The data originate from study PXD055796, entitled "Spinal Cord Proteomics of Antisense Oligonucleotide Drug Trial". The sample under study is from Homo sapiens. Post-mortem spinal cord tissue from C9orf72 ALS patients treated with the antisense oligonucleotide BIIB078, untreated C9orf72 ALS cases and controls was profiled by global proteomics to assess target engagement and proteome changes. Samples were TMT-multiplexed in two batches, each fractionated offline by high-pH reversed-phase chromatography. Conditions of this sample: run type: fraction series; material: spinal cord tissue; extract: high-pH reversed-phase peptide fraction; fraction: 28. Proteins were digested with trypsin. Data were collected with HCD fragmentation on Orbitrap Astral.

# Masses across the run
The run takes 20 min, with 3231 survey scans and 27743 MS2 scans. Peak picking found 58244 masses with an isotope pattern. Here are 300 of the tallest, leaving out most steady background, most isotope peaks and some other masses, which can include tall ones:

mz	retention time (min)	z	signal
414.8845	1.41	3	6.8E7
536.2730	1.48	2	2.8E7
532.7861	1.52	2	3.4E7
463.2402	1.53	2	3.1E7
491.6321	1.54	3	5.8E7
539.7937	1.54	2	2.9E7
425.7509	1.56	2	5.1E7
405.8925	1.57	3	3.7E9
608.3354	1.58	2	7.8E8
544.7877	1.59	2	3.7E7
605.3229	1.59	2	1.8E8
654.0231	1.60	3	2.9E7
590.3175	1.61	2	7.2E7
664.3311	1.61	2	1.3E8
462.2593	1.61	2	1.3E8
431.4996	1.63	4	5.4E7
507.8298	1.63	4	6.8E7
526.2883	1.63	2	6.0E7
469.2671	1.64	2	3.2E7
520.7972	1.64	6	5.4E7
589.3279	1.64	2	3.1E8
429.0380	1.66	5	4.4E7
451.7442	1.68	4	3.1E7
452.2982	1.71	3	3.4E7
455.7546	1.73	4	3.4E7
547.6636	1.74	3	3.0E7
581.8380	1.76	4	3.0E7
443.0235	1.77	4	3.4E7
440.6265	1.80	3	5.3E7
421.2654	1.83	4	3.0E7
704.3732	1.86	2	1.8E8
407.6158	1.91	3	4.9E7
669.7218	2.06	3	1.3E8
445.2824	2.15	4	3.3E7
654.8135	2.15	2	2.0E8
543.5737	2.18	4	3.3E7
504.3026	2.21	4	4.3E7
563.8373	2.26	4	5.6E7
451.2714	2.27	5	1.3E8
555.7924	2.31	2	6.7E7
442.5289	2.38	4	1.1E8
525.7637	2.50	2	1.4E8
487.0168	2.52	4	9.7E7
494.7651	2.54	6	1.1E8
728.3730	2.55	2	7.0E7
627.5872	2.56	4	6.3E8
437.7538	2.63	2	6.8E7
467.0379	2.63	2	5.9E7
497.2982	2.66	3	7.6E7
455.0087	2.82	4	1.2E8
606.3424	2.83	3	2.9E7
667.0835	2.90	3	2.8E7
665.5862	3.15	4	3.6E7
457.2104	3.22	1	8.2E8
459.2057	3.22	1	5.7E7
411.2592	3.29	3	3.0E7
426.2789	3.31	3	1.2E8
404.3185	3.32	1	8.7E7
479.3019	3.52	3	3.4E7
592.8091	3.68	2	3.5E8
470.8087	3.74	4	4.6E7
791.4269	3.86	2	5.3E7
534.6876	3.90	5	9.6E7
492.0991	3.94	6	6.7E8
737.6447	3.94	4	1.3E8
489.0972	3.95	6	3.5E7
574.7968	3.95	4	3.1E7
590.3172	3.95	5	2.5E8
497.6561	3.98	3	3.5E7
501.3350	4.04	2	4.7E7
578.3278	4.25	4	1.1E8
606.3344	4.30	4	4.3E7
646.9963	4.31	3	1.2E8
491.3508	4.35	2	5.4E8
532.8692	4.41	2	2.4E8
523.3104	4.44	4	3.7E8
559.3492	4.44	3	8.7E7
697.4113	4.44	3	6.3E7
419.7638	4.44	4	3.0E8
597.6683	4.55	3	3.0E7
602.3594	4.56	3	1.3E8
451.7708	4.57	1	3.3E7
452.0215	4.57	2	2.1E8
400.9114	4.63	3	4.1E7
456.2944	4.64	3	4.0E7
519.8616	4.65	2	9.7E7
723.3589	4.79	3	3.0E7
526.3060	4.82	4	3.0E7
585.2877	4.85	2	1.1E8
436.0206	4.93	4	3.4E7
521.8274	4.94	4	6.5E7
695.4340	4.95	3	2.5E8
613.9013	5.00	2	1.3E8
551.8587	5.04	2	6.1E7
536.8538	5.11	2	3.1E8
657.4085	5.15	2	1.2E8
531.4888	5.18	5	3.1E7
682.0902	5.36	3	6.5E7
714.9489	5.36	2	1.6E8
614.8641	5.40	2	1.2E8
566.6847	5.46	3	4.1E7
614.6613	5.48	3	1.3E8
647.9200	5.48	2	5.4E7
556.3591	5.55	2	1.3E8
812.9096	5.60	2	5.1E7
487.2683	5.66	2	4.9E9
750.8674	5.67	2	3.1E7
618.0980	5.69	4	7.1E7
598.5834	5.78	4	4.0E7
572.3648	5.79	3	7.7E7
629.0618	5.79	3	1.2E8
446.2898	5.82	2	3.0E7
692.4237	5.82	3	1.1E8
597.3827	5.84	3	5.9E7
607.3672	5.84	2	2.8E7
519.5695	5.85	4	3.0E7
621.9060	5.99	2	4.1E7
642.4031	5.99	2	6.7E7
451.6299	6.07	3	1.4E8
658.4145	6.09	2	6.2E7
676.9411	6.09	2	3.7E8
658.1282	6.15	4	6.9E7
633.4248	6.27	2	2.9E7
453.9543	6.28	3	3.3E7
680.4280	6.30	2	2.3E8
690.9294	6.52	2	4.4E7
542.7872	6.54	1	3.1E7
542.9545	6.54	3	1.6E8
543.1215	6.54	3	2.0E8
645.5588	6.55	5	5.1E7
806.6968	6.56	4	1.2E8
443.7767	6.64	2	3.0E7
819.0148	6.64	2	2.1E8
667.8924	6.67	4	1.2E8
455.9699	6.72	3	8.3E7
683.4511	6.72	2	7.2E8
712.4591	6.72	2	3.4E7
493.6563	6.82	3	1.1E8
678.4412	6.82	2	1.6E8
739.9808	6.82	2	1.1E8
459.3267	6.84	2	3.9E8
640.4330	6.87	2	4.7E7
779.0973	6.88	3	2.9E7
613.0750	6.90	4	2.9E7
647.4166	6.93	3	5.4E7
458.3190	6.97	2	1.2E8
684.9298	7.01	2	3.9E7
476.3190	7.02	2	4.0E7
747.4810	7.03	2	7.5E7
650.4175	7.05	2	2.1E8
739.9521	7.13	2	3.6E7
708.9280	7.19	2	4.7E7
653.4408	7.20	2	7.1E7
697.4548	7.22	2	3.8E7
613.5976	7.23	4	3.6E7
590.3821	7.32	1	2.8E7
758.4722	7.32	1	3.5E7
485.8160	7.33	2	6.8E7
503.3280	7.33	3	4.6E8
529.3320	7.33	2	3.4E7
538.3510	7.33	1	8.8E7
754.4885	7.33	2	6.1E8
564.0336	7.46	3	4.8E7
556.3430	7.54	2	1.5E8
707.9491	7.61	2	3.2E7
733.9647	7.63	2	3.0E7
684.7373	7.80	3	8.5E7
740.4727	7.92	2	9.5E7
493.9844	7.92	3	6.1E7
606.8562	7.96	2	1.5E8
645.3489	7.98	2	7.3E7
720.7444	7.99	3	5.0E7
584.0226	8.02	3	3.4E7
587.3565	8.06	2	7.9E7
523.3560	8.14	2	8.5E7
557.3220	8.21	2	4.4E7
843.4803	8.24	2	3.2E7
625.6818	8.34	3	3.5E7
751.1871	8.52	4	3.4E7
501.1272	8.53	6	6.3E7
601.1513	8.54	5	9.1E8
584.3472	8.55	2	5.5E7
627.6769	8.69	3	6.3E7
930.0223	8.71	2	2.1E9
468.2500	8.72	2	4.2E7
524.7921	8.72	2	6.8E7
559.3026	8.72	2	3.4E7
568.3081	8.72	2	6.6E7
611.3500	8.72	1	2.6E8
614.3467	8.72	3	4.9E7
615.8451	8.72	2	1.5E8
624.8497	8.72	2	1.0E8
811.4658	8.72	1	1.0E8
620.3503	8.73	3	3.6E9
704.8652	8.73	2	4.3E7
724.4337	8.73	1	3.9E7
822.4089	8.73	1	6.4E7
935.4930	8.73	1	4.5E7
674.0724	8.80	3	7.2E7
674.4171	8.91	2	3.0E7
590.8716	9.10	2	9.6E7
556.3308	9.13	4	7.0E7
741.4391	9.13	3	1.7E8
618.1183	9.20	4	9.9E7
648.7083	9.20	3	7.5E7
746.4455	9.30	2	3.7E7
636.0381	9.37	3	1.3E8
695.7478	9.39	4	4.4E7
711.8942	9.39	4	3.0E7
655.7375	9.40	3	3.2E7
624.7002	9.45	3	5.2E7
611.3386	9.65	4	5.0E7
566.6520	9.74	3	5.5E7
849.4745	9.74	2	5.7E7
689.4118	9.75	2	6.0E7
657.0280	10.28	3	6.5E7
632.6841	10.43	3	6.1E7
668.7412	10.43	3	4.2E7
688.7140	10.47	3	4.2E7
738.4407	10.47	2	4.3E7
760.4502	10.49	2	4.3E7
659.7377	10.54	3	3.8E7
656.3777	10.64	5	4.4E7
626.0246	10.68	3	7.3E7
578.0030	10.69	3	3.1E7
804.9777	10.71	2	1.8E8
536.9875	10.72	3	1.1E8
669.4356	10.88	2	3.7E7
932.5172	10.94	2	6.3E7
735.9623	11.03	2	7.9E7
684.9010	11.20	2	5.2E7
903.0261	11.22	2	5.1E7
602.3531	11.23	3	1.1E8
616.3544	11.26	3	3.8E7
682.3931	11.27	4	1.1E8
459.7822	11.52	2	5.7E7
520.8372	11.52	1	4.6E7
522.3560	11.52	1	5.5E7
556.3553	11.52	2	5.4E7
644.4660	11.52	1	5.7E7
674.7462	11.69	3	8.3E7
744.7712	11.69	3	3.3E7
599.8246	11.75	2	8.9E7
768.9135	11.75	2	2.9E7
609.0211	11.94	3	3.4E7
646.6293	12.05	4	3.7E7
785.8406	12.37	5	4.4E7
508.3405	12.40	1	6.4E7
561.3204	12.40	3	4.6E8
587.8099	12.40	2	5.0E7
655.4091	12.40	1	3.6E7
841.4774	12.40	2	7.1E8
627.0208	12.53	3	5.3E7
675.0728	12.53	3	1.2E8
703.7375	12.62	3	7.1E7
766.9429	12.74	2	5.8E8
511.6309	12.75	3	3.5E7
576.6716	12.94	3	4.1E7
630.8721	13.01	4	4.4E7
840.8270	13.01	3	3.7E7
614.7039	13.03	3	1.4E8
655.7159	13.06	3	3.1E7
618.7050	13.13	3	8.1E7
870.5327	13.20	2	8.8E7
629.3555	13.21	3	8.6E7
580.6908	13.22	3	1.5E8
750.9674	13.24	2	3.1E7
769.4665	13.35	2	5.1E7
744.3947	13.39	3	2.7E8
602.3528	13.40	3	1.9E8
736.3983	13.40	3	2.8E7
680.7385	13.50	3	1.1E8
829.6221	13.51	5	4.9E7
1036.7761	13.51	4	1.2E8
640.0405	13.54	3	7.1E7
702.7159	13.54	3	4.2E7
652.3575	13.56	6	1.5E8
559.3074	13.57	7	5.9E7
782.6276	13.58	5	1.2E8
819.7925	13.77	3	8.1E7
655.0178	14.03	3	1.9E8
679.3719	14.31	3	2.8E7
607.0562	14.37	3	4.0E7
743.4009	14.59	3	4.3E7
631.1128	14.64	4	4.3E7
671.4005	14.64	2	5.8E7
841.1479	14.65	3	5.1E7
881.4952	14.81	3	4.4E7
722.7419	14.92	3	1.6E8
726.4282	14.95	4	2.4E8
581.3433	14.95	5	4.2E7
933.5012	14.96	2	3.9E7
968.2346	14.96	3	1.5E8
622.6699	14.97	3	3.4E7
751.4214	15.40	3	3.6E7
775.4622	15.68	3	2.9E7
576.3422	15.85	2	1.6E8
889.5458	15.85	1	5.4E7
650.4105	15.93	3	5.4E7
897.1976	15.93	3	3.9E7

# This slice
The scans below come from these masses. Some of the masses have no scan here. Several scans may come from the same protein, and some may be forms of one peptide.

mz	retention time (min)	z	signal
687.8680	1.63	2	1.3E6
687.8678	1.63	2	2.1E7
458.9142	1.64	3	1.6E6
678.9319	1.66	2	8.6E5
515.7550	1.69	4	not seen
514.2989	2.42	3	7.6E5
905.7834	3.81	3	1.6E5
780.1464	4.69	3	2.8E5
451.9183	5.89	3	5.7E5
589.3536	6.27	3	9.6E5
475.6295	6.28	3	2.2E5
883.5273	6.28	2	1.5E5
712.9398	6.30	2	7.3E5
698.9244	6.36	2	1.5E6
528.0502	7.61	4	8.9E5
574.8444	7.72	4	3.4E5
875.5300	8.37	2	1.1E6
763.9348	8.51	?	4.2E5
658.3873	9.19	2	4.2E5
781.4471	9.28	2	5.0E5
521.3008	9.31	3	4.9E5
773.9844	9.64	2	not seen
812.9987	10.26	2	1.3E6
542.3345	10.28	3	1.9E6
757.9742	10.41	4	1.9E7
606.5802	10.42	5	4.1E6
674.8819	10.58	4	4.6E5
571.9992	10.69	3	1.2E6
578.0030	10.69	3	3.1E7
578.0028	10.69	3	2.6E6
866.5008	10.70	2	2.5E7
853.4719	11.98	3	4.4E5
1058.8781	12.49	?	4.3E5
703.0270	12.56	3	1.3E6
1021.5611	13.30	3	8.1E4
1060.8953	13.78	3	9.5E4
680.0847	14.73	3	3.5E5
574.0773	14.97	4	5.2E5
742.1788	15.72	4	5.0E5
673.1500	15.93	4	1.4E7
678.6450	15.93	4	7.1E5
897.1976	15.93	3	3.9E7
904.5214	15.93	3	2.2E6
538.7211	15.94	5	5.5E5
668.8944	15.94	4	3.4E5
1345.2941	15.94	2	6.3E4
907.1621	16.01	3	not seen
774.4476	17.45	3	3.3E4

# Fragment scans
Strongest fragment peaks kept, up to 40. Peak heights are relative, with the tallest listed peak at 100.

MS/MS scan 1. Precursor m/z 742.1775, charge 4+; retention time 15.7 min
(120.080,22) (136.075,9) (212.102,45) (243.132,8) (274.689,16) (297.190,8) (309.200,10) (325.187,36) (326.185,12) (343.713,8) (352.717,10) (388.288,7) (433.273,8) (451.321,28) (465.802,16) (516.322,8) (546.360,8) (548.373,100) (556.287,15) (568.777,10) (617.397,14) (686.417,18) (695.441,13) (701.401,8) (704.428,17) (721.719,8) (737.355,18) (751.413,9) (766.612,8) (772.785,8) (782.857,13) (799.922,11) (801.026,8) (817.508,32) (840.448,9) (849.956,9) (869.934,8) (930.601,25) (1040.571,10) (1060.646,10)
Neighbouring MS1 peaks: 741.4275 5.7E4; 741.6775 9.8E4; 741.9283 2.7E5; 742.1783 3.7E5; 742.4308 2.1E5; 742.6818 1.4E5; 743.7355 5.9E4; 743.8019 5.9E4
Leading candidate: [TMTpro]-QLASLLEGTSDQSVVIPNLFPK[TMTpro] picked at isotope +1
Probability: 0.90
Peak labels:
- 120.080: immonium F
- 212.102: int. PN
- 243.132: int. LE
- 274.689: y2++
- 325.187: int. IPN
- 433.273: b1+
- 451.321: y1+
- 546.360: b2+
- 548.373: y2+
- 617.397: b3+
- 686.417: b4-H2O+
- 695.441: y3+
- 704.428: b4+
- 817.508: b5+
- 930.601: b6+

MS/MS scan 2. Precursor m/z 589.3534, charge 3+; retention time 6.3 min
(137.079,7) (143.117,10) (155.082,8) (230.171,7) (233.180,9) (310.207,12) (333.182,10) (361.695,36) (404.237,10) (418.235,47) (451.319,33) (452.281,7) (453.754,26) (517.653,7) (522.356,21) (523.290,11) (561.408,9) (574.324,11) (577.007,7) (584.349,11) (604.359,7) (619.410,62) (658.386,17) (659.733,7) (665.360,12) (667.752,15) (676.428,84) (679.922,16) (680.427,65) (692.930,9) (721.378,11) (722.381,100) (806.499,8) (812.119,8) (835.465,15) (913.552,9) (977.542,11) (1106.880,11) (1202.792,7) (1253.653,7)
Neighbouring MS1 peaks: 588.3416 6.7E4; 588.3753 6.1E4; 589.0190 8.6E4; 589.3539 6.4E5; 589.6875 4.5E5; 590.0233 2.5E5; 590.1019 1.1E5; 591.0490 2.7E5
Leading candidate: [TMTpro]-M[Oxidation]AAAGIAAIGPAK[TMTpro]
Probability: 0.99
Peak labels:
- 155.082: int. GP
- 310.207: y3++
- 451.319: y1+
- 522.356: y2+
- 523.290: b2+
- 619.410: y3+
- 658.386: b5-CH4SO+
- 665.360: b4+
- 676.428: y4+
- 722.381: b5+
- 835.465: b6+
- 977.542: b8+

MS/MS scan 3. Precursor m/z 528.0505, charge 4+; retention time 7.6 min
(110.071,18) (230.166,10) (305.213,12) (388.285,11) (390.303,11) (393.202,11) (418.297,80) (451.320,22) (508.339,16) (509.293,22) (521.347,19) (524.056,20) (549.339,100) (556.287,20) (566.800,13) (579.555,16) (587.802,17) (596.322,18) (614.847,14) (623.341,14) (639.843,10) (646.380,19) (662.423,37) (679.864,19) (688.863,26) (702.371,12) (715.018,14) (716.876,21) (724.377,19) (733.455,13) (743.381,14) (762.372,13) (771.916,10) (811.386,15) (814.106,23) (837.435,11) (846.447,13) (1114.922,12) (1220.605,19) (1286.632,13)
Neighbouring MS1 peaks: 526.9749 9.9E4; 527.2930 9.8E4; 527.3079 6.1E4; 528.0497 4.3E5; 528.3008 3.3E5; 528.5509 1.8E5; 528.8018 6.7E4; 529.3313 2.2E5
Leading candidate: [TMTpro]-IMIAMLDRDHTGK[TMTpro]
Probability: 0.99
Peak labels:
- 110.071: immonium H
- 305.213: intact tag
- 390.303: a1+
- 418.297: b1+
- 451.320: y1+
- 508.339: y2+
- 509.293: y6++
- 521.347: a2+
- 549.339: b2+
- 566.800: y7++
- 623.341: y8++
- 662.423: b3+
- 679.864: y9-H2O++
- 688.863: y9++
- 724.377: y10++
- 733.455: b4+
- 771.916: y11-H2O++
- 837.435: y12-H2O++
- 846.447: y12++

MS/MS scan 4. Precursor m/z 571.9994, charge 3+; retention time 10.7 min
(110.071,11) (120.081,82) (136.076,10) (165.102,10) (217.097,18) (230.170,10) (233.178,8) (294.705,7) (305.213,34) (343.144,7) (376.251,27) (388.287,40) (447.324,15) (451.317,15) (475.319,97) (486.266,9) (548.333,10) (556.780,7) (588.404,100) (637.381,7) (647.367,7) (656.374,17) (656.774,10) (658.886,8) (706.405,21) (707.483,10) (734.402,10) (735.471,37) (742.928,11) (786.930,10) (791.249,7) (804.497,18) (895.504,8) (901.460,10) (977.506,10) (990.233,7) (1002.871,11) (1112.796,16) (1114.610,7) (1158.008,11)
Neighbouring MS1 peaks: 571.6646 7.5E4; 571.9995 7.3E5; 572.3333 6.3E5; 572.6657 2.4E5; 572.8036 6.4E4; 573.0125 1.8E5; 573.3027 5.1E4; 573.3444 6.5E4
Leading candidate: [TMTpro]-AVIFC[Carbamidomethyl]LS[Dehydrated]ADK[TMTpro]
Probability: 0.70
Alternative assignments: [TMTpro]-AVIFC[Carbamidomethyl]LSAD[Dehydrated]K[TMTpro] (0.15)
Peak labels (first sequence):
- 120.081: immonium F
- 305.213: intact tag
- 343.144: int. C[Carbamidomethyl]LS[Dehydrated]
- 376.251: b1+
- 447.324: a2+
- 451.317: y1+
- 475.319: b2+
- 548.333: y2-H2O+
- 588.404: b3+
- 637.381: y3+
- 706.405: y4+
- 735.471: b4+
- 895.504: b5+

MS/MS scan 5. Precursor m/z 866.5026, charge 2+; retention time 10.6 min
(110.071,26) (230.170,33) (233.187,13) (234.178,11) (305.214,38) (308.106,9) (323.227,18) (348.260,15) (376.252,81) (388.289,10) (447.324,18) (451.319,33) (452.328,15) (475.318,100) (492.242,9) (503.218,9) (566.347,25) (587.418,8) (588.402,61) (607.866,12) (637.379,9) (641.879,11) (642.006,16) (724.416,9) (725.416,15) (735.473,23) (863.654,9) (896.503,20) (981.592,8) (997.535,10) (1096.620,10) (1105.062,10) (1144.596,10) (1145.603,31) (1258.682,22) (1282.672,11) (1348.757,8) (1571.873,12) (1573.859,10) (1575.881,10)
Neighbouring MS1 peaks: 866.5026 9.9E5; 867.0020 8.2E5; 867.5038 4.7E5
Leading candidate: [TMTpro]-AVIFC[Carbamidomethyl]LSADK[TMTpro]
Probability: 0.99
Peak labels:
- 305.214: intact tag
- 308.106: int. FC[Carbamidomethyl]
- 348.260: a1+
- 376.252: b1+
- 447.324: a2+
- 451.319: y1+
- 475.318: b2+
- 566.347: y2+
- 588.402: b3+
- 637.379: y3+
- 724.416: y4+
- 735.473: b4+
- 997.535: y6+
- 1144.596: y7+

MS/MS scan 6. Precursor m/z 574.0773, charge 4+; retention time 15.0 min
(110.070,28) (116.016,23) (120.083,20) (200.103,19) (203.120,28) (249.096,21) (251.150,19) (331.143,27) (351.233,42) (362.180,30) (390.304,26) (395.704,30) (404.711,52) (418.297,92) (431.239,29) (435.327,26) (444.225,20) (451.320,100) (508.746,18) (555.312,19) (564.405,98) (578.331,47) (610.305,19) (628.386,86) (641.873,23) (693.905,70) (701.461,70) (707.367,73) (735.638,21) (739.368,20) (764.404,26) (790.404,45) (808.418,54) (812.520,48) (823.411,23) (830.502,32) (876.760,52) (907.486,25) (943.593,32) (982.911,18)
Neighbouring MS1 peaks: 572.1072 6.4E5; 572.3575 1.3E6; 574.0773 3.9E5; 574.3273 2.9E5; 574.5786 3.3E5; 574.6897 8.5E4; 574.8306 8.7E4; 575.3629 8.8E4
Leading candidate: [TMTpro]-LC[Carbamidomethyl]ETVMAQILEHLK[TMTpro]
Probability: 0.99
Peak labels:
- 110.070: immonium H
- 200.103: int. AQ
- 251.150: int. HL
- 331.143: int. MAQ
- 351.233: y3++
- 390.304: a1+
- 418.297: b1+
- 444.225: int. MAQI
- 451.320: y1+
- 564.405: y2+
- 578.331: b2+
- 628.386: y8++
- 693.905: y9++
- 701.461: y3+
- 707.367: b3+
- 790.404: b4-H2O+
- 808.418: b4+
- 830.502: y4+
- 907.486: b5+
- 943.593: y5+

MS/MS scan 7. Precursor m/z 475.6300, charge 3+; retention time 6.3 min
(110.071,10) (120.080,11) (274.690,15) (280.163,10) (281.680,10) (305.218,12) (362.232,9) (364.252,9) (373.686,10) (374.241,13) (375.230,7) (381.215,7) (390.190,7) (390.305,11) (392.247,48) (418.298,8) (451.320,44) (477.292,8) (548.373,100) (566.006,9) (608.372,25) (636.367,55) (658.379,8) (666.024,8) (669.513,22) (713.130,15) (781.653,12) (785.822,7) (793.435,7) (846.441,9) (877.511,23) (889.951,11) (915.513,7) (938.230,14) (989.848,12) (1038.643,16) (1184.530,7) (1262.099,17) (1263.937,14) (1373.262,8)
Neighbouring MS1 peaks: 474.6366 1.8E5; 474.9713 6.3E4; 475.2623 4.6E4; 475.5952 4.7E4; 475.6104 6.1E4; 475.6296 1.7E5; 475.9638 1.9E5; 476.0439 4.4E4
Leading candidate: [TMTpro]-SPFLQPK[TMTpro]
Probability: 0.90
Peak labels:
- 120.080: immonium F
- 274.690: y2++
- 364.252: a1+
- 392.247: b1+
- 451.320: y1+
- 548.373: y2+
- 608.372: a3+
- 636.367: b3+
- 877.511: b5+

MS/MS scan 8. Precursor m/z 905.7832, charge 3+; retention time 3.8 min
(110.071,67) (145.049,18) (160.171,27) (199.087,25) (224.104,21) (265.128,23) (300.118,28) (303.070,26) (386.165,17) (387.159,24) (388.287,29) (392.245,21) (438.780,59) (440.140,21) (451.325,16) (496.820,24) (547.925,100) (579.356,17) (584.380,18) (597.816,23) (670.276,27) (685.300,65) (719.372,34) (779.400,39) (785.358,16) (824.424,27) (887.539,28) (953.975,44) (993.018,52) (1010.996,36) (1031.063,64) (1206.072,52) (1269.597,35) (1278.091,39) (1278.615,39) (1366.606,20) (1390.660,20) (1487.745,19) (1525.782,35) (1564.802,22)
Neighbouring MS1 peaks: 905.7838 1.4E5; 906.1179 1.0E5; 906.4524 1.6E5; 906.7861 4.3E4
Leading candidate: [TMTpro]-SC[Carbamidomethyl]NLDEQQELVERDDEK[TMTpro]
Probability: 0.90
Peak labels:
- 392.245: b1+
- 451.325: y1+
- 597.816: y7++
- 779.400: b4+
- 1564.802: y10+

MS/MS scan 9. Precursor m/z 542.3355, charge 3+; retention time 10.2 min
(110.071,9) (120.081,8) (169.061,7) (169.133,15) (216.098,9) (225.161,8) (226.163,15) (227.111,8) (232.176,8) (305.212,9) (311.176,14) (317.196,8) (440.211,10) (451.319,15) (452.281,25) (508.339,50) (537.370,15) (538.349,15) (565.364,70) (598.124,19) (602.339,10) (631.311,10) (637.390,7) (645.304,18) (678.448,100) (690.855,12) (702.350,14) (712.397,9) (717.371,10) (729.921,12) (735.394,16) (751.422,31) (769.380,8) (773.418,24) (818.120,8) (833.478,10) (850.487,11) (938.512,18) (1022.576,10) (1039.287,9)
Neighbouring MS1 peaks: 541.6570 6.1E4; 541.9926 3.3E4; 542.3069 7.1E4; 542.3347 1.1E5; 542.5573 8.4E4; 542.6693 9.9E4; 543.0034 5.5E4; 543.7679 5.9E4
Leading candidate: [TMTpro]-FILPVNEGK[TMTpro]
Probability: 0.99
Peak labels:
- 120.081: immonium F
- 226.163: y1++
- 305.212: intact tag
- 440.211: int. PVNE
- 451.319: y1+
- 452.281: b1+
- 508.339: y2+
- 537.370: a2+
- 565.364: b2+
- 637.390: y3+
- 678.448: b3+
- 751.422: y4+
- 833.478: y5-NH3+
- 850.487: y5+

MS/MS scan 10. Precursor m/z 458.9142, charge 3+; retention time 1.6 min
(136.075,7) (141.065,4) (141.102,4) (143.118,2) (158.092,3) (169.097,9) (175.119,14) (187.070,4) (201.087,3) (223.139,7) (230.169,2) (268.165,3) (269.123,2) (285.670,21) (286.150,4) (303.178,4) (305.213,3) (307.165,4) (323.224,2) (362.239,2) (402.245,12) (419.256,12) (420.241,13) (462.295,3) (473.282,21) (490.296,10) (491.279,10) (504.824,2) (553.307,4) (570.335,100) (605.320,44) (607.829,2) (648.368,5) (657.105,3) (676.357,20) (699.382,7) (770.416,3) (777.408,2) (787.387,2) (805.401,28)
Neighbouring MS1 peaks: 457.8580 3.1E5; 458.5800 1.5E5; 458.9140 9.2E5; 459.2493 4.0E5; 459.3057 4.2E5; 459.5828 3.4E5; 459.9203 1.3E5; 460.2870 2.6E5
Leading candidate: [TMTpro]-DAQGQPGLER
Probability: 0.90
Peak labels:
- 158.092: y1-NH3+
- 175.119: y1+
- 286.150: y2-H2O+
- 305.213: intact tag
- 420.241: b1+
- 491.279: b2+
- 553.307: y5-H2O+
- 676.357: b4+
- 699.382: y6+
- 787.387: b5-NH3+

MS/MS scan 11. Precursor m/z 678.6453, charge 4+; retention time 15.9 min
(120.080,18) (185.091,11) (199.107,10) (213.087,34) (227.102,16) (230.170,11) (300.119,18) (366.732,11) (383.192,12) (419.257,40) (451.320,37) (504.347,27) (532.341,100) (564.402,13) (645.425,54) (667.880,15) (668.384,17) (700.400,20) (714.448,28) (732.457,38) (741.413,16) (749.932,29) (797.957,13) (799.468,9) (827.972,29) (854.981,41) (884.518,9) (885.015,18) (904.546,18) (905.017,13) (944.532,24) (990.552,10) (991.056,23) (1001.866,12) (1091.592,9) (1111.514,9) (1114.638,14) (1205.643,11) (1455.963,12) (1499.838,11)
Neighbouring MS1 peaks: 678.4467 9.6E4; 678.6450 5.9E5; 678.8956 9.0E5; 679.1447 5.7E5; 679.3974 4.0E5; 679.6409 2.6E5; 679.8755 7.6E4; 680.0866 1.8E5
Leading candidate: [TMTpro]-NLISPDLGVVFLNVPENLK[TMTpro] with a sodium ion in place of a proton (+21.982 Da); the site is not settled
Probability: 0.90
Peak labels:
- 120.080: immonium F
- 185.091: int. SP
- 213.087: int. PD
- 300.119: int. SPD
- 383.192: int. PDLG
- 419.257: b1+
- 451.320: y1+
- 504.347: a2+
- 532.341: b2+
- 564.402: y2+
- 645.425: b3+
- 700.400: y9++
- 714.448: b4-H2O+
- 732.457: b4+
- 741.413: y10-NH3++
- 749.932: y10++
- 799.468: y11++
- 827.972: y12++
- 884.518: y13++
- 885.015: y13++ isotope
- 944.532: b6+
- 990.552: y15++
- 991.056: y15++ isotope
- 1114.638: b8+

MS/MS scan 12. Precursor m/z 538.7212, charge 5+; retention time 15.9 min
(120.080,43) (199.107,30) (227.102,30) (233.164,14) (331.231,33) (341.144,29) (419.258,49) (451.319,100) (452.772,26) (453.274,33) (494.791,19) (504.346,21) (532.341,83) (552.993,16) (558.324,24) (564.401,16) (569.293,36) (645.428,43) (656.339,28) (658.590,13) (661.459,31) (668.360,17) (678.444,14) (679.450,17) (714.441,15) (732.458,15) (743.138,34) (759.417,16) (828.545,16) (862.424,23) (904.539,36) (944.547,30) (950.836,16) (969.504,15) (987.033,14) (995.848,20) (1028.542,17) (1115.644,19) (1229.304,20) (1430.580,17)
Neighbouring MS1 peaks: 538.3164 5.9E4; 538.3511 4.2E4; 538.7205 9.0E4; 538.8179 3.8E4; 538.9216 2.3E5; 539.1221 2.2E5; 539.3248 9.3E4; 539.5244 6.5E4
Relative to scan 11, the neutral mass is about 21.98 Da lighter. Recurring here: that scan's b1+, b2+, b3+, b4+, b6+, y1+ and y2+.
Leading candidate: [TMTpro]-NLISPDLGVVFLNVPENLK[TMTpro]
Probability: 0.99
Peak labels:
- 120.080: immonium F
- 199.107: int. PE-CO
- 227.102: int. PE
- 341.144: int. PEN
- 419.258: b1+
- 451.319: y1+
- 452.772: y5++
- 504.346: a2+
- 532.341: b2+
- 564.401: y2+
- 645.428: b3+
- 678.444: y3+
- 714.441: b4-H2O+
- 732.458: b4+
- 904.539: y5+
- 944.547: b6+

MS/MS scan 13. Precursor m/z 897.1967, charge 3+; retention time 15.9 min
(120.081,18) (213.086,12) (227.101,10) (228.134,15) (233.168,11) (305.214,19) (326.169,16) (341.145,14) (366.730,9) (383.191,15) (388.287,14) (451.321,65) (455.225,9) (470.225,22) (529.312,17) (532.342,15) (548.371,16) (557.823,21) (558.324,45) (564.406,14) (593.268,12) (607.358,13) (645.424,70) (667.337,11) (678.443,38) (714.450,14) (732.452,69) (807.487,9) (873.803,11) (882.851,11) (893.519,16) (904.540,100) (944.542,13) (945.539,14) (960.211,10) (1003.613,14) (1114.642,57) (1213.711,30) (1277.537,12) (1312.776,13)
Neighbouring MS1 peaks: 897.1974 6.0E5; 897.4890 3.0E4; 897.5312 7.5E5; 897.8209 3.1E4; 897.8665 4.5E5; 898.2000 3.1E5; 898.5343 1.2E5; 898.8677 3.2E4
The same neutral mass as scan 12, in a different charge state and at about the same time. Shared peaks include that scan's b2+, b3+, b4+, b6+, y1+, y2+, y3+ and y5+.
Leading candidate: [TMTpro]-NLISPDLGVVFLNVPENLK[TMTpro]
Probability: 0.99
Peak labels:
- 120.081: immonium F
- 213.086: int. PD
- 227.101: int. PE
- 228.134: int. LN
- 305.214: intact tag
- 326.169: int. PDL
- 341.145: int. PEN
- 383.191: int. PDLG
- 451.321: y1+
- 532.342: b2+
- 564.406: y2+
- 607.358: y8-NH3++
- 645.424: b3+
- 678.443: y3+
- 714.450: b4-H2O+
- 732.452: b4+
- 807.487: y4+
- 904.540: y5+
- 944.542: b6+
- 945.539: b6+ isotope
- 1003.613: y6+
- 1114.642: b8+
- 1213.711: b9+
- 1312.776: b10+

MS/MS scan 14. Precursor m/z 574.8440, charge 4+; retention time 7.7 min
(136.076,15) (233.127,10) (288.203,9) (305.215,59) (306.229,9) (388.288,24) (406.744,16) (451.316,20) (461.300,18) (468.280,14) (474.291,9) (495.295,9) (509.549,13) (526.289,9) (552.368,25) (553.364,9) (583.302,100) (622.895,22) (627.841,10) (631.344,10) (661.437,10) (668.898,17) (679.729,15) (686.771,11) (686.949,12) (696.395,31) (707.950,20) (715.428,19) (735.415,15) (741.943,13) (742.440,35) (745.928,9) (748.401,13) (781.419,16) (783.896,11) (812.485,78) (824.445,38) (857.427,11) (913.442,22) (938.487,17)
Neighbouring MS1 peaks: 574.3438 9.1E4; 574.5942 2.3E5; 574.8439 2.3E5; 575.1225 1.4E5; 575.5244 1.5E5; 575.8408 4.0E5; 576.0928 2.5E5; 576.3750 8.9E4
Leading candidate: [TMTpro]-YDLQNLK[TMTpro]PYTK[TMTpro] picked at isotope +1
Probability: 0.99
Peak labels:
- 136.076: immonium Y
- 305.215: intact tag
- 406.744: y4++
- 451.316: y1+
- 468.280: b1+
- 552.368: y2+
- 583.302: b2+
- 622.895: y5++
- 696.395: b3+
- 715.428: y3+
- 742.440: b7++
- 812.485: y4+
- 824.445: b4+
- 938.487: b5+

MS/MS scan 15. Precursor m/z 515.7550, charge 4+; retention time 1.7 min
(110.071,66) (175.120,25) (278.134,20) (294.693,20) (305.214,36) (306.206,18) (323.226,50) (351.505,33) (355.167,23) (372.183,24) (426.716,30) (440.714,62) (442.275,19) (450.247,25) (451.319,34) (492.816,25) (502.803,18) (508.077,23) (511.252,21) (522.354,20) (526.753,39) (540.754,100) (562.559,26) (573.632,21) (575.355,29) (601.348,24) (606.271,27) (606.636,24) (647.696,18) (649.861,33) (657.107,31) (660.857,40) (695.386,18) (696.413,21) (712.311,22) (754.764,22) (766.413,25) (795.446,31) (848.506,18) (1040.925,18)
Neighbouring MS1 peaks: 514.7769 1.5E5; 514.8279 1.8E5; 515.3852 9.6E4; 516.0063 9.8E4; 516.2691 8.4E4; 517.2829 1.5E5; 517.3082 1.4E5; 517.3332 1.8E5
Leading candidate: [TMTpro]-HDDAHAEMPDDAK[TMTpro]
Probability: 0.99
Peak labels:
- 110.071: immonium H
- 305.214: intact tag
- 372.183: b4++
- 440.714: b5++
- 442.275: b1+
- 451.319: y1+
- 511.252: precursor-H2O++++
- 522.354: y2+
- 540.754: b7++
- 606.271: b8++
- 712.311: b10++

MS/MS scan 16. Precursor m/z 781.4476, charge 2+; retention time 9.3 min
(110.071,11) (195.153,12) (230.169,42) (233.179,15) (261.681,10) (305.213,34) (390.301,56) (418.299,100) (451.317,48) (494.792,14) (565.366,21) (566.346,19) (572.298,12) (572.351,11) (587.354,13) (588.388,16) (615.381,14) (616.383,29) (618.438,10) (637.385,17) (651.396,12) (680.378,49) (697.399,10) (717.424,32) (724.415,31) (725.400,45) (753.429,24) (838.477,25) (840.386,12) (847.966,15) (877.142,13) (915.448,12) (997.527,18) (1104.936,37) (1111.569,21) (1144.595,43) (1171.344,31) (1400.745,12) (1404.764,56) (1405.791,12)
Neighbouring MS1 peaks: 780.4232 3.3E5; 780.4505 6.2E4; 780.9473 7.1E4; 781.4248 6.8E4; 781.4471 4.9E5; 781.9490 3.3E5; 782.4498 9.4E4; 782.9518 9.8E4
Compared with scan 5, the neutral mass is about 170.11 Da lighter. Shared peaks include scan 5's y1+, y2+, y3+, y4+, y6+ and y7+. Shifted by that mass: scan 5's b3+ to 418.299 (b1+ here), b4+ to 565.366 (b2+ here).
Leading candidate: [TMTpro]-IFC[Carbamidomethyl]LSADK[TMTpro]
Probability: 0.99
Peak labels:
- 305.213: intact tag
- 390.301: a1+
- 418.299: b1+
- 451.317: y1+
- 565.366: b2+
- 566.346: y2+
- 637.385: y3+
- 697.399: a3+
- 724.415: y4+
- 725.400: b3+
- 838.477: b4+
- 997.527: y6+
- 1111.569: b7+
- 1144.595: y7+

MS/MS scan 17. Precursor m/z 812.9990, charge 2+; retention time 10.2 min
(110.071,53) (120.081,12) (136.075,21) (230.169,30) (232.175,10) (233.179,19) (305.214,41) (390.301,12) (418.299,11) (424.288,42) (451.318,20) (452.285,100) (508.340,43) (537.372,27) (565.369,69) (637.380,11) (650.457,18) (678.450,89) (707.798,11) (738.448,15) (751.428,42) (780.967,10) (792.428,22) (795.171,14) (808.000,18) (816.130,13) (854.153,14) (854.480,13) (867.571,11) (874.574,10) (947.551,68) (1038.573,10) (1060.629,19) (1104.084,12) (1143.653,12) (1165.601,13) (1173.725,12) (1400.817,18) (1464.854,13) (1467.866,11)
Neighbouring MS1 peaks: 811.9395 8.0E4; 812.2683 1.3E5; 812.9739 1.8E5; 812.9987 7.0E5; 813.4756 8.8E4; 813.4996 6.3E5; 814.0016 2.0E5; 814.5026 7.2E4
The same neutral mass as scan 9, at another charge and at about the same time. Shared peaks include scan 9's b1+, b2+, b3+, y1+, y2+, y3+ and y4+.
Leading candidate: [TMTpro]-FILPVNEGK[TMTpro]
Probability: 0.99
Peak labels:
- 120.081: immonium F
- 305.214: intact tag
- 424.288: a1+
- 451.318: y1+
- 452.285: b1+
- 508.340: y2+
- 537.372: a2+
- 565.369: b2+
- 637.380: y3+
- 650.457: a3+
- 678.450: b3+
- 751.428: y4+
- 874.574: b5+
- 947.551: y6+
- 1060.629: y7+
- 1173.725: y8+

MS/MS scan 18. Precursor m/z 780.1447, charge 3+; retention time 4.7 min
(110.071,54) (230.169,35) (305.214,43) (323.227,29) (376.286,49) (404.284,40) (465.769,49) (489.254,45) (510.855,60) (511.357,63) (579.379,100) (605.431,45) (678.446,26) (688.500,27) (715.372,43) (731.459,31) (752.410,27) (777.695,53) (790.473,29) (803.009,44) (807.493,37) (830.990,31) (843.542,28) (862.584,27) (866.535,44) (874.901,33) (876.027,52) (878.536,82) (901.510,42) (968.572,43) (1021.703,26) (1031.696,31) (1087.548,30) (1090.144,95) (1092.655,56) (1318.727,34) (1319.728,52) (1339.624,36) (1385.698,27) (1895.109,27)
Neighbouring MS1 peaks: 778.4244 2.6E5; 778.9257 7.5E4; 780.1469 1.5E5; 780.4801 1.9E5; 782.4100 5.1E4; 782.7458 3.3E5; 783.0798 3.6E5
Leading candidate: [TMTpro]-VLAK[TMTpro]PQNTAEVQK[TMTpro]
Probability: 0.99
Peak labels:
- 305.214: intact tag
- 376.286: a1+
- 404.284: b1+
- 510.855: b4++
- 511.357: b4++ isotope
- 579.379: y2+
- 678.446: y3+
- 790.473: y4-NH3+
- 807.493: y4+
- 830.990: b10++
- 876.027: y10++
- 878.536: y5+
- 1318.727: y9+
- 1319.728: y9+ isotope

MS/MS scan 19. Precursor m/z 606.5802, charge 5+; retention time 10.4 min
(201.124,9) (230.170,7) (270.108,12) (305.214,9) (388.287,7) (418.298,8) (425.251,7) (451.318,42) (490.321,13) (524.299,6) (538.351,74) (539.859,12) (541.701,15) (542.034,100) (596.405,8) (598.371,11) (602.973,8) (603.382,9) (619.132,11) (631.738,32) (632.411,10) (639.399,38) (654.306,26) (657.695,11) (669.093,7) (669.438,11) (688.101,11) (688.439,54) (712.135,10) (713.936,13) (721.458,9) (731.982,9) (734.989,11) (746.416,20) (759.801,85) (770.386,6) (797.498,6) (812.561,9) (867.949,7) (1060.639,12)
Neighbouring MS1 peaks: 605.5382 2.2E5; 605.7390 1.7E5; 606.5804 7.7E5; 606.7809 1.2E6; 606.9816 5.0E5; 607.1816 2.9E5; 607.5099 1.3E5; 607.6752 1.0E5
Leading candidate: [TMTpro]-K[TMTpro]IEVIK[TMTpro]PGDLGVDLTSK[TMTpro]
Probability: 0.98
Peak labels:
- 270.108: int. PGD
- 305.214: intact tag
- 425.251: y5-H2O++
- 451.318: y1+
- 490.321: b3++
- 538.351: y2+
- 539.859: b4++
- 542.034: b6+++
- 596.405: b5++
- 602.973: precursor-H2O^5
- 631.738: b9+++
- 639.399: y3+
- 669.438: b10+++
- 688.439: b11+++
- 721.458: b12+++
- 759.801: b13+++
- 797.498: b14+++
- 812.561: b6++

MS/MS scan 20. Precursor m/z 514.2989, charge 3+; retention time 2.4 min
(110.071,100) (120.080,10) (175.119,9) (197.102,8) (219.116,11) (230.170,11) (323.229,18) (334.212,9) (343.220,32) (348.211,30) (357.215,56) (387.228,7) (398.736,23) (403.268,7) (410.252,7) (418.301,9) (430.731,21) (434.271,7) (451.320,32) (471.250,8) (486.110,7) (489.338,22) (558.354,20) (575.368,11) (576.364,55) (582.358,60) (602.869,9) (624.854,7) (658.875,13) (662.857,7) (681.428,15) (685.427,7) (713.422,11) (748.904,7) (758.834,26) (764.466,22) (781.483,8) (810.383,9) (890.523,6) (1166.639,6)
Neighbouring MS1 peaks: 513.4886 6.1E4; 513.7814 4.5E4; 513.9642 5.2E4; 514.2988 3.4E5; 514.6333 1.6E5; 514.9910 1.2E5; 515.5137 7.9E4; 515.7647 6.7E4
Leading candidate: [TMTpro]-LASHM[Oxidation]VMK[TMTpro]
Probability: 0.99
Peak labels:
- 110.071: immonium H
- 348.211: b4-H2O++
- 357.215: b4++
- 418.301: b1+
- 430.731: b5++
- 451.320: y1+
- 489.338: b2+
- 558.354: b3-H2O+
- 576.364: b3+
- 582.358: y2+
- 681.428: y3+
- 685.427: a4+
- 713.422: b4+
- 764.466: y4-CH4SO+

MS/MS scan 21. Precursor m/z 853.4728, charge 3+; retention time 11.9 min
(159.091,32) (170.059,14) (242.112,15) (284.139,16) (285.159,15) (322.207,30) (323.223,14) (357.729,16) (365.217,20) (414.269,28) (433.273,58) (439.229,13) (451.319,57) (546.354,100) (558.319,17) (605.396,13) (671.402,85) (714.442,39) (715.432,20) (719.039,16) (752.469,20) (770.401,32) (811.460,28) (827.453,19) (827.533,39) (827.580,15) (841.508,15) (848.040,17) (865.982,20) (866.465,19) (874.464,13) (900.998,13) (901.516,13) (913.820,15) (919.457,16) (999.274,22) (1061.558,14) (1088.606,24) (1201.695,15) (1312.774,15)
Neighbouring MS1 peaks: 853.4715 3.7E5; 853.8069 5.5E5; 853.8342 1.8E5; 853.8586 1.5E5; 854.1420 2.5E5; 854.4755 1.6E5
Leading candidate: [TMTpro]-QIPAITC[Carbamidomethyl]IQSQ[Deamidated]WRGYK[TMTpro]
Probability: 0.50
Alternative assignments: [TMTpro]-QIPAITC[Carbamidomethyl]IQ[Deamidated]SQWRGYK[TMTpro] (0.40)
Peak labels (first sequence):
- 159.091: immonium W
- 433.273: b1+
- 451.319: y1+
- 546.354: b2+
- 671.402: y3+
- 714.442: b4+
- 827.533: b5+
- 1088.606: b7+
- 1201.695: b8+

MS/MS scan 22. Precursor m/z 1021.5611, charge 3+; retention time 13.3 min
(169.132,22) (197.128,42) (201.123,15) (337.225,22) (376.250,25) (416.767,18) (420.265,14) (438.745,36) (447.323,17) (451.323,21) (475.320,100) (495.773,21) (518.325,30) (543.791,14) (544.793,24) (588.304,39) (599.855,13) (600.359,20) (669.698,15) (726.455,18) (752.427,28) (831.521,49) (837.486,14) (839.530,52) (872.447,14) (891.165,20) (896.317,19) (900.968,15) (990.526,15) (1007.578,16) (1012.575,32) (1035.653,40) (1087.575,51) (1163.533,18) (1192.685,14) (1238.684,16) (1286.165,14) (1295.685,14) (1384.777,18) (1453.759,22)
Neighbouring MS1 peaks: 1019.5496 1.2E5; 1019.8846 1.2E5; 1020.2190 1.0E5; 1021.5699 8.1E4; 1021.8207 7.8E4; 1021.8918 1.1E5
Leading candidate: [TMTpro]-AVPPGLPVYLDLC[Carbamidomethyl]YIPNHSNSK[TMTpro]
Probability: 0.90
Peak labels:
- 169.132: int. VP-CO
- 197.128: int. VP
- 376.250: b1+
- 438.745: y5++
- 447.323: a2+
- 451.323: y1+
- 475.320: b2+
- 495.773: y6++
- 588.304: int. PVYLD
- 726.455: b5+
- 839.530: b6+
- 990.526: y6+
- 1035.653: b8+
- 1087.575: y7+
- 1286.165: y20-NH3++

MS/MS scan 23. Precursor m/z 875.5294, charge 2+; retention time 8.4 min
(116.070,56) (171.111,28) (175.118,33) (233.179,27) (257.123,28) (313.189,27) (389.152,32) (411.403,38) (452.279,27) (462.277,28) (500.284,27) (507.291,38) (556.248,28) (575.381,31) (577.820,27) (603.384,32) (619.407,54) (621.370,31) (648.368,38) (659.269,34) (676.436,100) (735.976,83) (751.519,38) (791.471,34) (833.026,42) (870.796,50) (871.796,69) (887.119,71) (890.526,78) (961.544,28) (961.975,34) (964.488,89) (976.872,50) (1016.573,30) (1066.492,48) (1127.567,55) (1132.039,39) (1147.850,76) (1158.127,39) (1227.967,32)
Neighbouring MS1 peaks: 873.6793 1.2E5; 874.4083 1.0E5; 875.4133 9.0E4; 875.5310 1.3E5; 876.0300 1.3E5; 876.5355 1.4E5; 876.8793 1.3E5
Against scan 2, the neutral mass is about 15.99 Da lighter. The peaks in common include scan 2's y3+ and y4+. Moved by the same mass: scan 2's b2+ to 507.291, b8+ to 961.544.
Leading candidate: [TMTpro]-MAAAGIAAIGPAK[TMTpro]
Probability: 0.65
Peak labels:
- 507.291: b2+
- 619.407: y3+
- 676.436: y4+
- 961.544: b8+

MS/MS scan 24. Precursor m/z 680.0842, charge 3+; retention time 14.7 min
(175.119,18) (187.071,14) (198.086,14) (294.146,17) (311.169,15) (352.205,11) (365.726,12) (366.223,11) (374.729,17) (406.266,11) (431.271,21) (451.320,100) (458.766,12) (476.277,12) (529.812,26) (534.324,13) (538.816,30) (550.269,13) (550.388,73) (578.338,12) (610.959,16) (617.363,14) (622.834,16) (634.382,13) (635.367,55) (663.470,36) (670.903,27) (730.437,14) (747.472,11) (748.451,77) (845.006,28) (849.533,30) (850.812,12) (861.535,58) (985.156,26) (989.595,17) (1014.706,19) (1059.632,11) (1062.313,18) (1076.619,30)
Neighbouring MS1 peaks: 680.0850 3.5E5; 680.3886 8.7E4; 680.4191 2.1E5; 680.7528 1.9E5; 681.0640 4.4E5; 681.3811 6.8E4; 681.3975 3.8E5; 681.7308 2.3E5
Leading candidate: [TMTpro]-TQTLLQSLGELVK[TMTpro]
Probability: 0.99
Peak labels:
- 187.071: int. GE
- 406.266: b1+
- 451.320: y1+
- 534.324: b2+
- 550.388: y2+
- 617.363: b3-H2O+
- 635.367: b3+
- 663.470: y3+
- 730.437: b4-H2O+
- 748.451: b4+
- 849.533: y5+
- 861.535: b5+
- 989.595: b6+
- 1076.619: b7+

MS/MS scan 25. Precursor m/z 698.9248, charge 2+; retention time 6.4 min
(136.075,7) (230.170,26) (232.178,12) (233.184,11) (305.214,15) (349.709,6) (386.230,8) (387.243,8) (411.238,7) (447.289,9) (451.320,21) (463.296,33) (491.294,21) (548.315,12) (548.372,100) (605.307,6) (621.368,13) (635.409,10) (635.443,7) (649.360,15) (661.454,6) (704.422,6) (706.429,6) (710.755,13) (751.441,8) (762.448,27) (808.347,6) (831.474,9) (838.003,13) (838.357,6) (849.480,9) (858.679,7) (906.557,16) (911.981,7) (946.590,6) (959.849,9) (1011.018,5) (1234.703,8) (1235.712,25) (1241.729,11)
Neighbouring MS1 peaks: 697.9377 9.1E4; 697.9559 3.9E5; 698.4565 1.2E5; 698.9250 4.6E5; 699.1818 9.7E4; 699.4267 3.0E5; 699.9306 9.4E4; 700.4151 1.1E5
Leading candidate: [TMTpro]-WGTISPK[TMTpro]
Probability: 0.99
Peak labels:
- 305.214: intact tag
- 451.320: y1+
- 463.296: a1+
- 491.294: b1+
- 548.315: b2+
- 548.372: y2+
- 621.368: a3+
- 635.409: y3+
- 649.360: b3+
- 762.448: b4+
- 831.474: b5-H2O+
- 849.480: b5+
- 906.557: y6+

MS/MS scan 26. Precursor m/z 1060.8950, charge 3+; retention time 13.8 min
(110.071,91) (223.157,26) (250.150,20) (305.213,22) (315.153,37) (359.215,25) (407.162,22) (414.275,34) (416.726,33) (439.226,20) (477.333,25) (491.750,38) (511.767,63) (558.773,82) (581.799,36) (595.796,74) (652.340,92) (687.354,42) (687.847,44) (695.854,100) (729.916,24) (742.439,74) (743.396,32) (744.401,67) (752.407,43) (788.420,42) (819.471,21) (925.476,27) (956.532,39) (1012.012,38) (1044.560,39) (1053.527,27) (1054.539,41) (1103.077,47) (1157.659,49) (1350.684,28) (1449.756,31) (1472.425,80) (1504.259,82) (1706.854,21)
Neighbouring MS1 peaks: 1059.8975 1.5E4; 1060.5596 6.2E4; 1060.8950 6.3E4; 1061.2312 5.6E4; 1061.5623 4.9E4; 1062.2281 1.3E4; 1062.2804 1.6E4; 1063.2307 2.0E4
Leading candidate: [TMTpro]-MFLGDNAHLSIINEYLSQSYQK[TMTpro] picked at isotope +1
Probability: 0.90
Peak labels:
- 110.071: immonium H
- 305.213: intact tag
- 595.796: b8++
- 652.340: b9++
- 687.354: b10-NH3++
- 695.854: b10++
- 742.439: y3+
- 743.396: b11-H2O++
- 752.407: b11++
- 1012.012: b15++
- 1044.560: y6+
- 1053.527: b7+
- 1054.539: precursor-H2O+++
- 1103.077: b17-H2O++
- 1157.659: y7+
- 1449.756: y9+

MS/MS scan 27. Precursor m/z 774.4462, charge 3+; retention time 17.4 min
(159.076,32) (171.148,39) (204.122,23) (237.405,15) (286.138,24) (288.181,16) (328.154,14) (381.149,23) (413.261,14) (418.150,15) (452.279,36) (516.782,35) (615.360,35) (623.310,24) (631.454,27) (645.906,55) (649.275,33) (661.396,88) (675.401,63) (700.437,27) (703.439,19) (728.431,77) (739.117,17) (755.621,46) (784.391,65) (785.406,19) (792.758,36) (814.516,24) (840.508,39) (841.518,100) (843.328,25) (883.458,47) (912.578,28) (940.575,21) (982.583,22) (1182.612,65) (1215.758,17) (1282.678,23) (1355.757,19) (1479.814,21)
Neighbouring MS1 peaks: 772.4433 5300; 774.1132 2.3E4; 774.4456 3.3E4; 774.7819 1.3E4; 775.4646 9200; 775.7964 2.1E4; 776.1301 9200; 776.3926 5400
Leading candidate: [TMTpro]-FYLLVVVGEIVTEEHLR picked at isotope +1
Probability: 0.90
Peak labels:
- 286.138: int. VGE
- 452.279: b1+
- 700.437: a3+
- 728.431: b3+
- 784.391: y6+
- 841.518: b4+
- 883.458: y7+
- 940.575: b5+
- 1182.612: y10+
- 1479.814: y13+

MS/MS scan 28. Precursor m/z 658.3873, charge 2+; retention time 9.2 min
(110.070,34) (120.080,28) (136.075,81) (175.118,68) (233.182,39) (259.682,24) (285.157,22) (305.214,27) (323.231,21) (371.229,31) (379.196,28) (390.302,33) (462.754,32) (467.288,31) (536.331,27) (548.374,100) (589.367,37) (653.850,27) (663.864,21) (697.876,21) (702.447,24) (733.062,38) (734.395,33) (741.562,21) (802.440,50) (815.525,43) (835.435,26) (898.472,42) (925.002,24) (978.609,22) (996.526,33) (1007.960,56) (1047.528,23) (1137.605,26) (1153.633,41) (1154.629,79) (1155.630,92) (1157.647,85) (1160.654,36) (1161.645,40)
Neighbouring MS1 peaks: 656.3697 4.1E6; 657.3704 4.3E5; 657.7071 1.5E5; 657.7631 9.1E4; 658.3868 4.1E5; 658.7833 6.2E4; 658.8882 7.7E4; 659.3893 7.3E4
Leading candidate: [TMTpro]-IGNLLYYR
Probability: 0.99
Peak labels:
- 136.075: immonium Y
- 175.118: y1+
- 285.157: int. GNL
- 305.214: intact tag
- 390.302: a1+
- 589.367: b3+
- 702.447: b4+
- 815.525: b5+
- 898.472: y7+
- 978.609: b6+

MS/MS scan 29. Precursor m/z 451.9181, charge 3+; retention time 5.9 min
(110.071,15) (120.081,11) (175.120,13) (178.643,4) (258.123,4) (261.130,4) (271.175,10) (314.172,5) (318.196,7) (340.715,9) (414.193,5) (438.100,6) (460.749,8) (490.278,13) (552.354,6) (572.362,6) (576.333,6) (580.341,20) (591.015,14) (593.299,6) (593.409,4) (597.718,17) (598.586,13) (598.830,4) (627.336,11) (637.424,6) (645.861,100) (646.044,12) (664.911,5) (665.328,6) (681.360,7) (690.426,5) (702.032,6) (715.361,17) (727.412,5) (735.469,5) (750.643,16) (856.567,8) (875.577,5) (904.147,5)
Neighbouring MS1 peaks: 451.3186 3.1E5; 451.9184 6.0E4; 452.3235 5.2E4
Leading candidate: [TMTpro]-QFFHAIMR
Probability: 0.98
Peak labels:
- 110.071: immonium H
- 120.081: immonium F
- 175.120: y1+
- 314.172: y5++
- 490.278: y4+
- 552.354: a2+
- 580.341: b2+
- 627.336: y5+
- 727.412: b3+

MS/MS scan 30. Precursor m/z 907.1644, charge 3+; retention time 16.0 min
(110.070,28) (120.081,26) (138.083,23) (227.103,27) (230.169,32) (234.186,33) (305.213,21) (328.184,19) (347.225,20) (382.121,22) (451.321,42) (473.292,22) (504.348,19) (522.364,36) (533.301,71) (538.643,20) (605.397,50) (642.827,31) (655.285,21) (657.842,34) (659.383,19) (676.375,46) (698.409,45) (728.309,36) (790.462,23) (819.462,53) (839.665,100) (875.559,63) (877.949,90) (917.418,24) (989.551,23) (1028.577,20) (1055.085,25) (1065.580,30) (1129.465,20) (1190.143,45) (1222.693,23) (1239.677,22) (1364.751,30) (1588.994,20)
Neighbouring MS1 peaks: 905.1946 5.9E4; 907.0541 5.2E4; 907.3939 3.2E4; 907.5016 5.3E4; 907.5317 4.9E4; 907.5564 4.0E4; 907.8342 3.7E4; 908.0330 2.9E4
Leading candidate: [TMTpro]-N[Deamidated]AVTQFVSSMSASADVLALAK[TMTpro]
Probability: 0.45
Alternative assignments: [TMTpro]-NAVTQ[Deamidated]FVSSMSASADVLALAK[TMTpro] (0.15)
Peak labels (first sequence):
- 120.081: immonium F
- 451.321: y1+
- 504.348: y2-H2O+
- 522.364: y2+
- 819.462: b5+
- 1065.580: b7+
- 1239.677: b9+

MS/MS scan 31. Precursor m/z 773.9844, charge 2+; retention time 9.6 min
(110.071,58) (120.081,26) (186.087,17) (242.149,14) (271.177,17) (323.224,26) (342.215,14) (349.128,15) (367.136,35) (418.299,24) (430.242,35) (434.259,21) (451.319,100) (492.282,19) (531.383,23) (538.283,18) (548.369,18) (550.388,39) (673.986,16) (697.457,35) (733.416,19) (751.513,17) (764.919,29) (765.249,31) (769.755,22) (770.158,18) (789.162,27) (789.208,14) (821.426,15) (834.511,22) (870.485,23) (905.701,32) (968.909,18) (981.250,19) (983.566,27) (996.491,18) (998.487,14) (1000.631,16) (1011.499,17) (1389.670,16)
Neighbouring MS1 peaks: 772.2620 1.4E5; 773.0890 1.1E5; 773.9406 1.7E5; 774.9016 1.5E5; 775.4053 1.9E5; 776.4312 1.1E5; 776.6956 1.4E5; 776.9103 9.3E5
Leading candidate: [TMTpro]-EIWHLLK[TMTpro]
Probability: 0.99
Peak labels:
- 110.071: immonium H
- 434.259: b1+
- 451.319: y1+
- 492.282: b5++
- 733.416: b3+
- 870.485: b4+
- 983.566: b5+
- 1000.631: y5+

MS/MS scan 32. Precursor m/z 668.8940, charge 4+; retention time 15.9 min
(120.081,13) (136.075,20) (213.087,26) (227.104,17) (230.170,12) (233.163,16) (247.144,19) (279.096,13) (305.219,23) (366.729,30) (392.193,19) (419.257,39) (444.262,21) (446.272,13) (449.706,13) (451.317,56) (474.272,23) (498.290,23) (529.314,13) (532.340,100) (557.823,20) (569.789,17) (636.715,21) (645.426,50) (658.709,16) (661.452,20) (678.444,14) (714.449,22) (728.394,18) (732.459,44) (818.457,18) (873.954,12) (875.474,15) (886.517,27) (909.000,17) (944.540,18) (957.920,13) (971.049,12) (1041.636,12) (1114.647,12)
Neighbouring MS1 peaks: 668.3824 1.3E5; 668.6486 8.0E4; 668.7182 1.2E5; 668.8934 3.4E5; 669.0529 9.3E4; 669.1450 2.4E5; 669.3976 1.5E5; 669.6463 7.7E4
Leading candidate: [TMTpro]-NLISPDLGVVFLN[Ammonia-loss]VPENLK[TMTpro]
Probability: 0.15
Alternative assignments: [TMTpro]-NLISPDLGVVFLNVPEN[Ammonia-loss]LK[TMTpro] (0.10)
Peak labels (first sequence):
- 120.081: immonium F
- 213.087: int. PD
- 227.104: int. PE
- 247.144: int. VF
- 419.257: b1+
- 444.262: y5-NH3++
- 451.317: y1+
- 532.340: b2+
- 645.426: b3+
- 678.444: y3+
- 714.449: b4-H2O+
- 732.459: b4+
- 886.517: y5-H2O+
- 944.540: b6+
- 971.049: y15++
- 1114.647: b8+

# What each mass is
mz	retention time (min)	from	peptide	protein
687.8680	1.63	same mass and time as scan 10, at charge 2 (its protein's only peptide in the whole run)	[TMTpro]-DAQGQPGLER	SEC16A (rests on one peptide)
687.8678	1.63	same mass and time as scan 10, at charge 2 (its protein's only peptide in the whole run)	[TMTpro]-DAQGQPGLER	SEC16A (rests on one peptide)
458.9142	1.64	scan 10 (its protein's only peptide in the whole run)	[TMTpro]-DAQGQPGLER	SEC16A (rests on one peptide)
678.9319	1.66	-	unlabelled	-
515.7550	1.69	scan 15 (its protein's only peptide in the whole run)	[TMTpro]-HDDAHAEMPDDAK[TMTpro]	NAP1L5 (rests on one peptide)
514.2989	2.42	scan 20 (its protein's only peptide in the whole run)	[TMTpro]-LASHM[Oxidation]VMK[TMTpro]	APOL2 (rests on one peptide)
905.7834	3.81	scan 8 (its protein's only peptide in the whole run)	[TMTpro]-SC[Carbamidomethyl]NLDEQQELVERDDEK[TMTpro]	PTPRC (rests on one peptide)
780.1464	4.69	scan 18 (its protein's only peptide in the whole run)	[TMTpro]-VLAK[TMTpro]PQNTAEVQK[TMTpro]	PVR (rests on one peptide)
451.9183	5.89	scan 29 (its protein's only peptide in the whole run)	[TMTpro]-QFFHAIMR	ABCB1 (rests on one peptide)
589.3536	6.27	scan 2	[TMTpro]-M[Oxidation]AAAGIAAIGPAK[TMTpro]	MAP1B
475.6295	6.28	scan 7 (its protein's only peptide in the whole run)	[TMTpro]-SPFLQPK[TMTpro]	FYCO1 (rests on one peptide)
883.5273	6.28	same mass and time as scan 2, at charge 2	[TMTpro]-M[Oxidation]AAAGIAAIGPAK[TMTpro]	MAP1B
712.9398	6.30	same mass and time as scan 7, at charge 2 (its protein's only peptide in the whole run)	[TMTpro]-SPFLQPK[TMTpro]	FYCO1 (rests on one peptide)
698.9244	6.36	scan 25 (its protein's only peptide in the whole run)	[TMTpro]-WGTISPK[TMTpro]	DIP2C (rests on one peptide)
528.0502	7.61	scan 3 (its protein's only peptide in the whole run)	[TMTpro]-IMIAMLDRDHTGK[TMTpro]	GCA (rests on one peptide)
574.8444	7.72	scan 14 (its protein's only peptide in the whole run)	[TMTpro]-YDLQNLK[TMTpro]PYTK[TMTpro] picked at isotope +1	PTPRC (rests on one peptide)
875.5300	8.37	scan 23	[TMTpro]-MAAAGIAAIGPAK[TMTpro] (uncertain)	MAP1B, if the peptide is right
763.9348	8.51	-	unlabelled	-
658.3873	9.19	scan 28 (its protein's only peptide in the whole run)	[TMTpro]-IGNLLYYR	IQGAP1 (rests on one peptide)
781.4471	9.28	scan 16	[TMTpro]-IFC[Carbamidomethyl]LSADK[TMTpro]	DSTN
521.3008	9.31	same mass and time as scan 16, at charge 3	[TMTpro]-IFC[Carbamidomethyl]LSADK[TMTpro]	DSTN
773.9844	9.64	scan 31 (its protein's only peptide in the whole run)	[TMTpro]-EIWHLLK[TMTpro]	CHUK (rests on one peptide)
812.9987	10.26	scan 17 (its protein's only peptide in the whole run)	[TMTpro]-FILPVNEGK[TMTpro]	SBDS (rests on one peptide)
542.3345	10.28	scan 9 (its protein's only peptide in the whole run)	[TMTpro]-FILPVNEGK[TMTpro]	SBDS (rests on one peptide)
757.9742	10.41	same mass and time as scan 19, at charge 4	[TMTpro]-K[TMTpro]IEVIK[TMTpro]PGDLGVDLTSK[TMTpro]	ETFB
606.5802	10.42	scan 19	[TMTpro]-K[TMTpro]IEVIK[TMTpro]PGDLGVDLTSK[TMTpro]	ETFB
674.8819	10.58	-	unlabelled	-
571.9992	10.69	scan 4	[TMTpro]-AVIFC[Carbamidomethyl]LS[Dehydrated]ADK[TMTpro] (site uncertain)	DSTN
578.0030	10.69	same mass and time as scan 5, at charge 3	[TMTpro]-AVIFC[Carbamidomethyl]LSADK[TMTpro]	DSTN
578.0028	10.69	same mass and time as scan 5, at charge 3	[TMTpro]-AVIFC[Carbamidomethyl]LSADK[TMTpro]	DSTN
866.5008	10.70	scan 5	[TMTpro]-AVIFC[Carbamidomethyl]LSADK[TMTpro]	DSTN
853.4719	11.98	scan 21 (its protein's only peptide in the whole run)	[TMTpro]-QIPAITC[Carbamidomethyl]IQSQ[Deamidated]WRGYK[TMTpro] (uncertain)	IQGAP1 (rests on one peptide)
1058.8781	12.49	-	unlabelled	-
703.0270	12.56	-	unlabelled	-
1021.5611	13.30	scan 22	[TMTpro]-AVPPGLPVYLDLC[Carbamidomethyl]YIPNHSNSK[TMTpro]	MAP1B
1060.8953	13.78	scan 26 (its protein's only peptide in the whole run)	[TMTpro]-MFLGDNAHLSIINEYLSQSYQK[TMTpro] picked at isotope +1	IQGAP1 (rests on one peptide)
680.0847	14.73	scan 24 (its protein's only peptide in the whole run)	[TMTpro]-TQTLLQSLGELVK[TMTpro]	PIEZO1 (rests on one peptide)
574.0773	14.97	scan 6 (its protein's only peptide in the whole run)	[TMTpro]-LC[Carbamidomethyl]ETVMAQILEHLK[TMTpro]	VPS35L (rests on one peptide)
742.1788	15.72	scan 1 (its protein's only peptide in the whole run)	[TMTpro]-QLASLLEGTSDQSVVIPNLFPK[TMTpro] picked at isotope +1	PIEZO1 (rests on one peptide)
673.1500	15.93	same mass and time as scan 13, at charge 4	[TMTpro]-NLISPDLGVVFLNVPENLK[TMTpro]	MAP1B
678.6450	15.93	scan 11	[TMTpro]-NLISPDLGVVFLNVPENLK[TMTpro], carrying a sodium ion in place of a proton (+21.982 Da) at an undetermined site	MAP1B
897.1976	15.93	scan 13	[TMTpro]-NLISPDLGVVFLNVPENLK[TMTpro]	MAP1B
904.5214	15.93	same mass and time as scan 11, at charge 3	[TMTpro]-NLISPDLGVVFLNVPENLK[TMTpro] with a sodium ion in place of a proton (+21.982 Da); the site is not settled	MAP1B
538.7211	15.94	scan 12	[TMTpro]-NLISPDLGVVFLNVPENLK[TMTpro]	MAP1B
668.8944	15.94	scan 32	[TMTpro]-NLISPDLGVVFLN[Ammonia-loss]VPENLK[TMTpro] (only a guess)	MAP1B, if the peptide is right
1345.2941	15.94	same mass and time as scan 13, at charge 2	[TMTpro]-NLISPDLGVVFLNVPENLK[TMTpro]	MAP1B
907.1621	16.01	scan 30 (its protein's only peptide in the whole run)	[TMTpro]-N[Deamidated]AVTQFVSSMSASADVLALAK[TMTpro] (only a guess)	UQCRFS1P1 (or a close relative), if the peptide is right (rests on one peptide)
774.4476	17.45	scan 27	[TMTpro]-FYLLVVVGEIVTEEHLR picked at isotope +1	MAP1B

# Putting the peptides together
- Scans 1 and 24: 2 peptides of Piezo-type mechanosensitive ion channel component 1 (PIEZO1, Q92508). These scans cover residues 561-573 and 2337-2358 of its 2521 residues.
- Scans 2, 11, 12, 13, 22 and 27: 4 peptides of Microtubule-associated protein 1B (MAP1B, P46821). These scans cover residues 37-53, 348-366, 809-821 and 2349-2370 of its 2468 residues. Scans 23 and 32 may belong here too.
- Scans 4, 5 and 16: 2 peptides of Destrin (DSTN, P60981). These scans cover residues 35-44 of its 165 residues.
- Scans 8 and 14: 2 peptides of Receptor-type tyrosine-protein phosphatase C (PTPRC, P08575). These scans cover residues 444-454 and 609-625 of its 1306 residues.
- Scans 21, 26 and 28: 3 peptides of Ras GTPase-activating-like protein IQGAP1 (IQGAP1, P46940). These scans cover residues 775-790, 1187-1194 and 1240-1261 of its 1657 residues.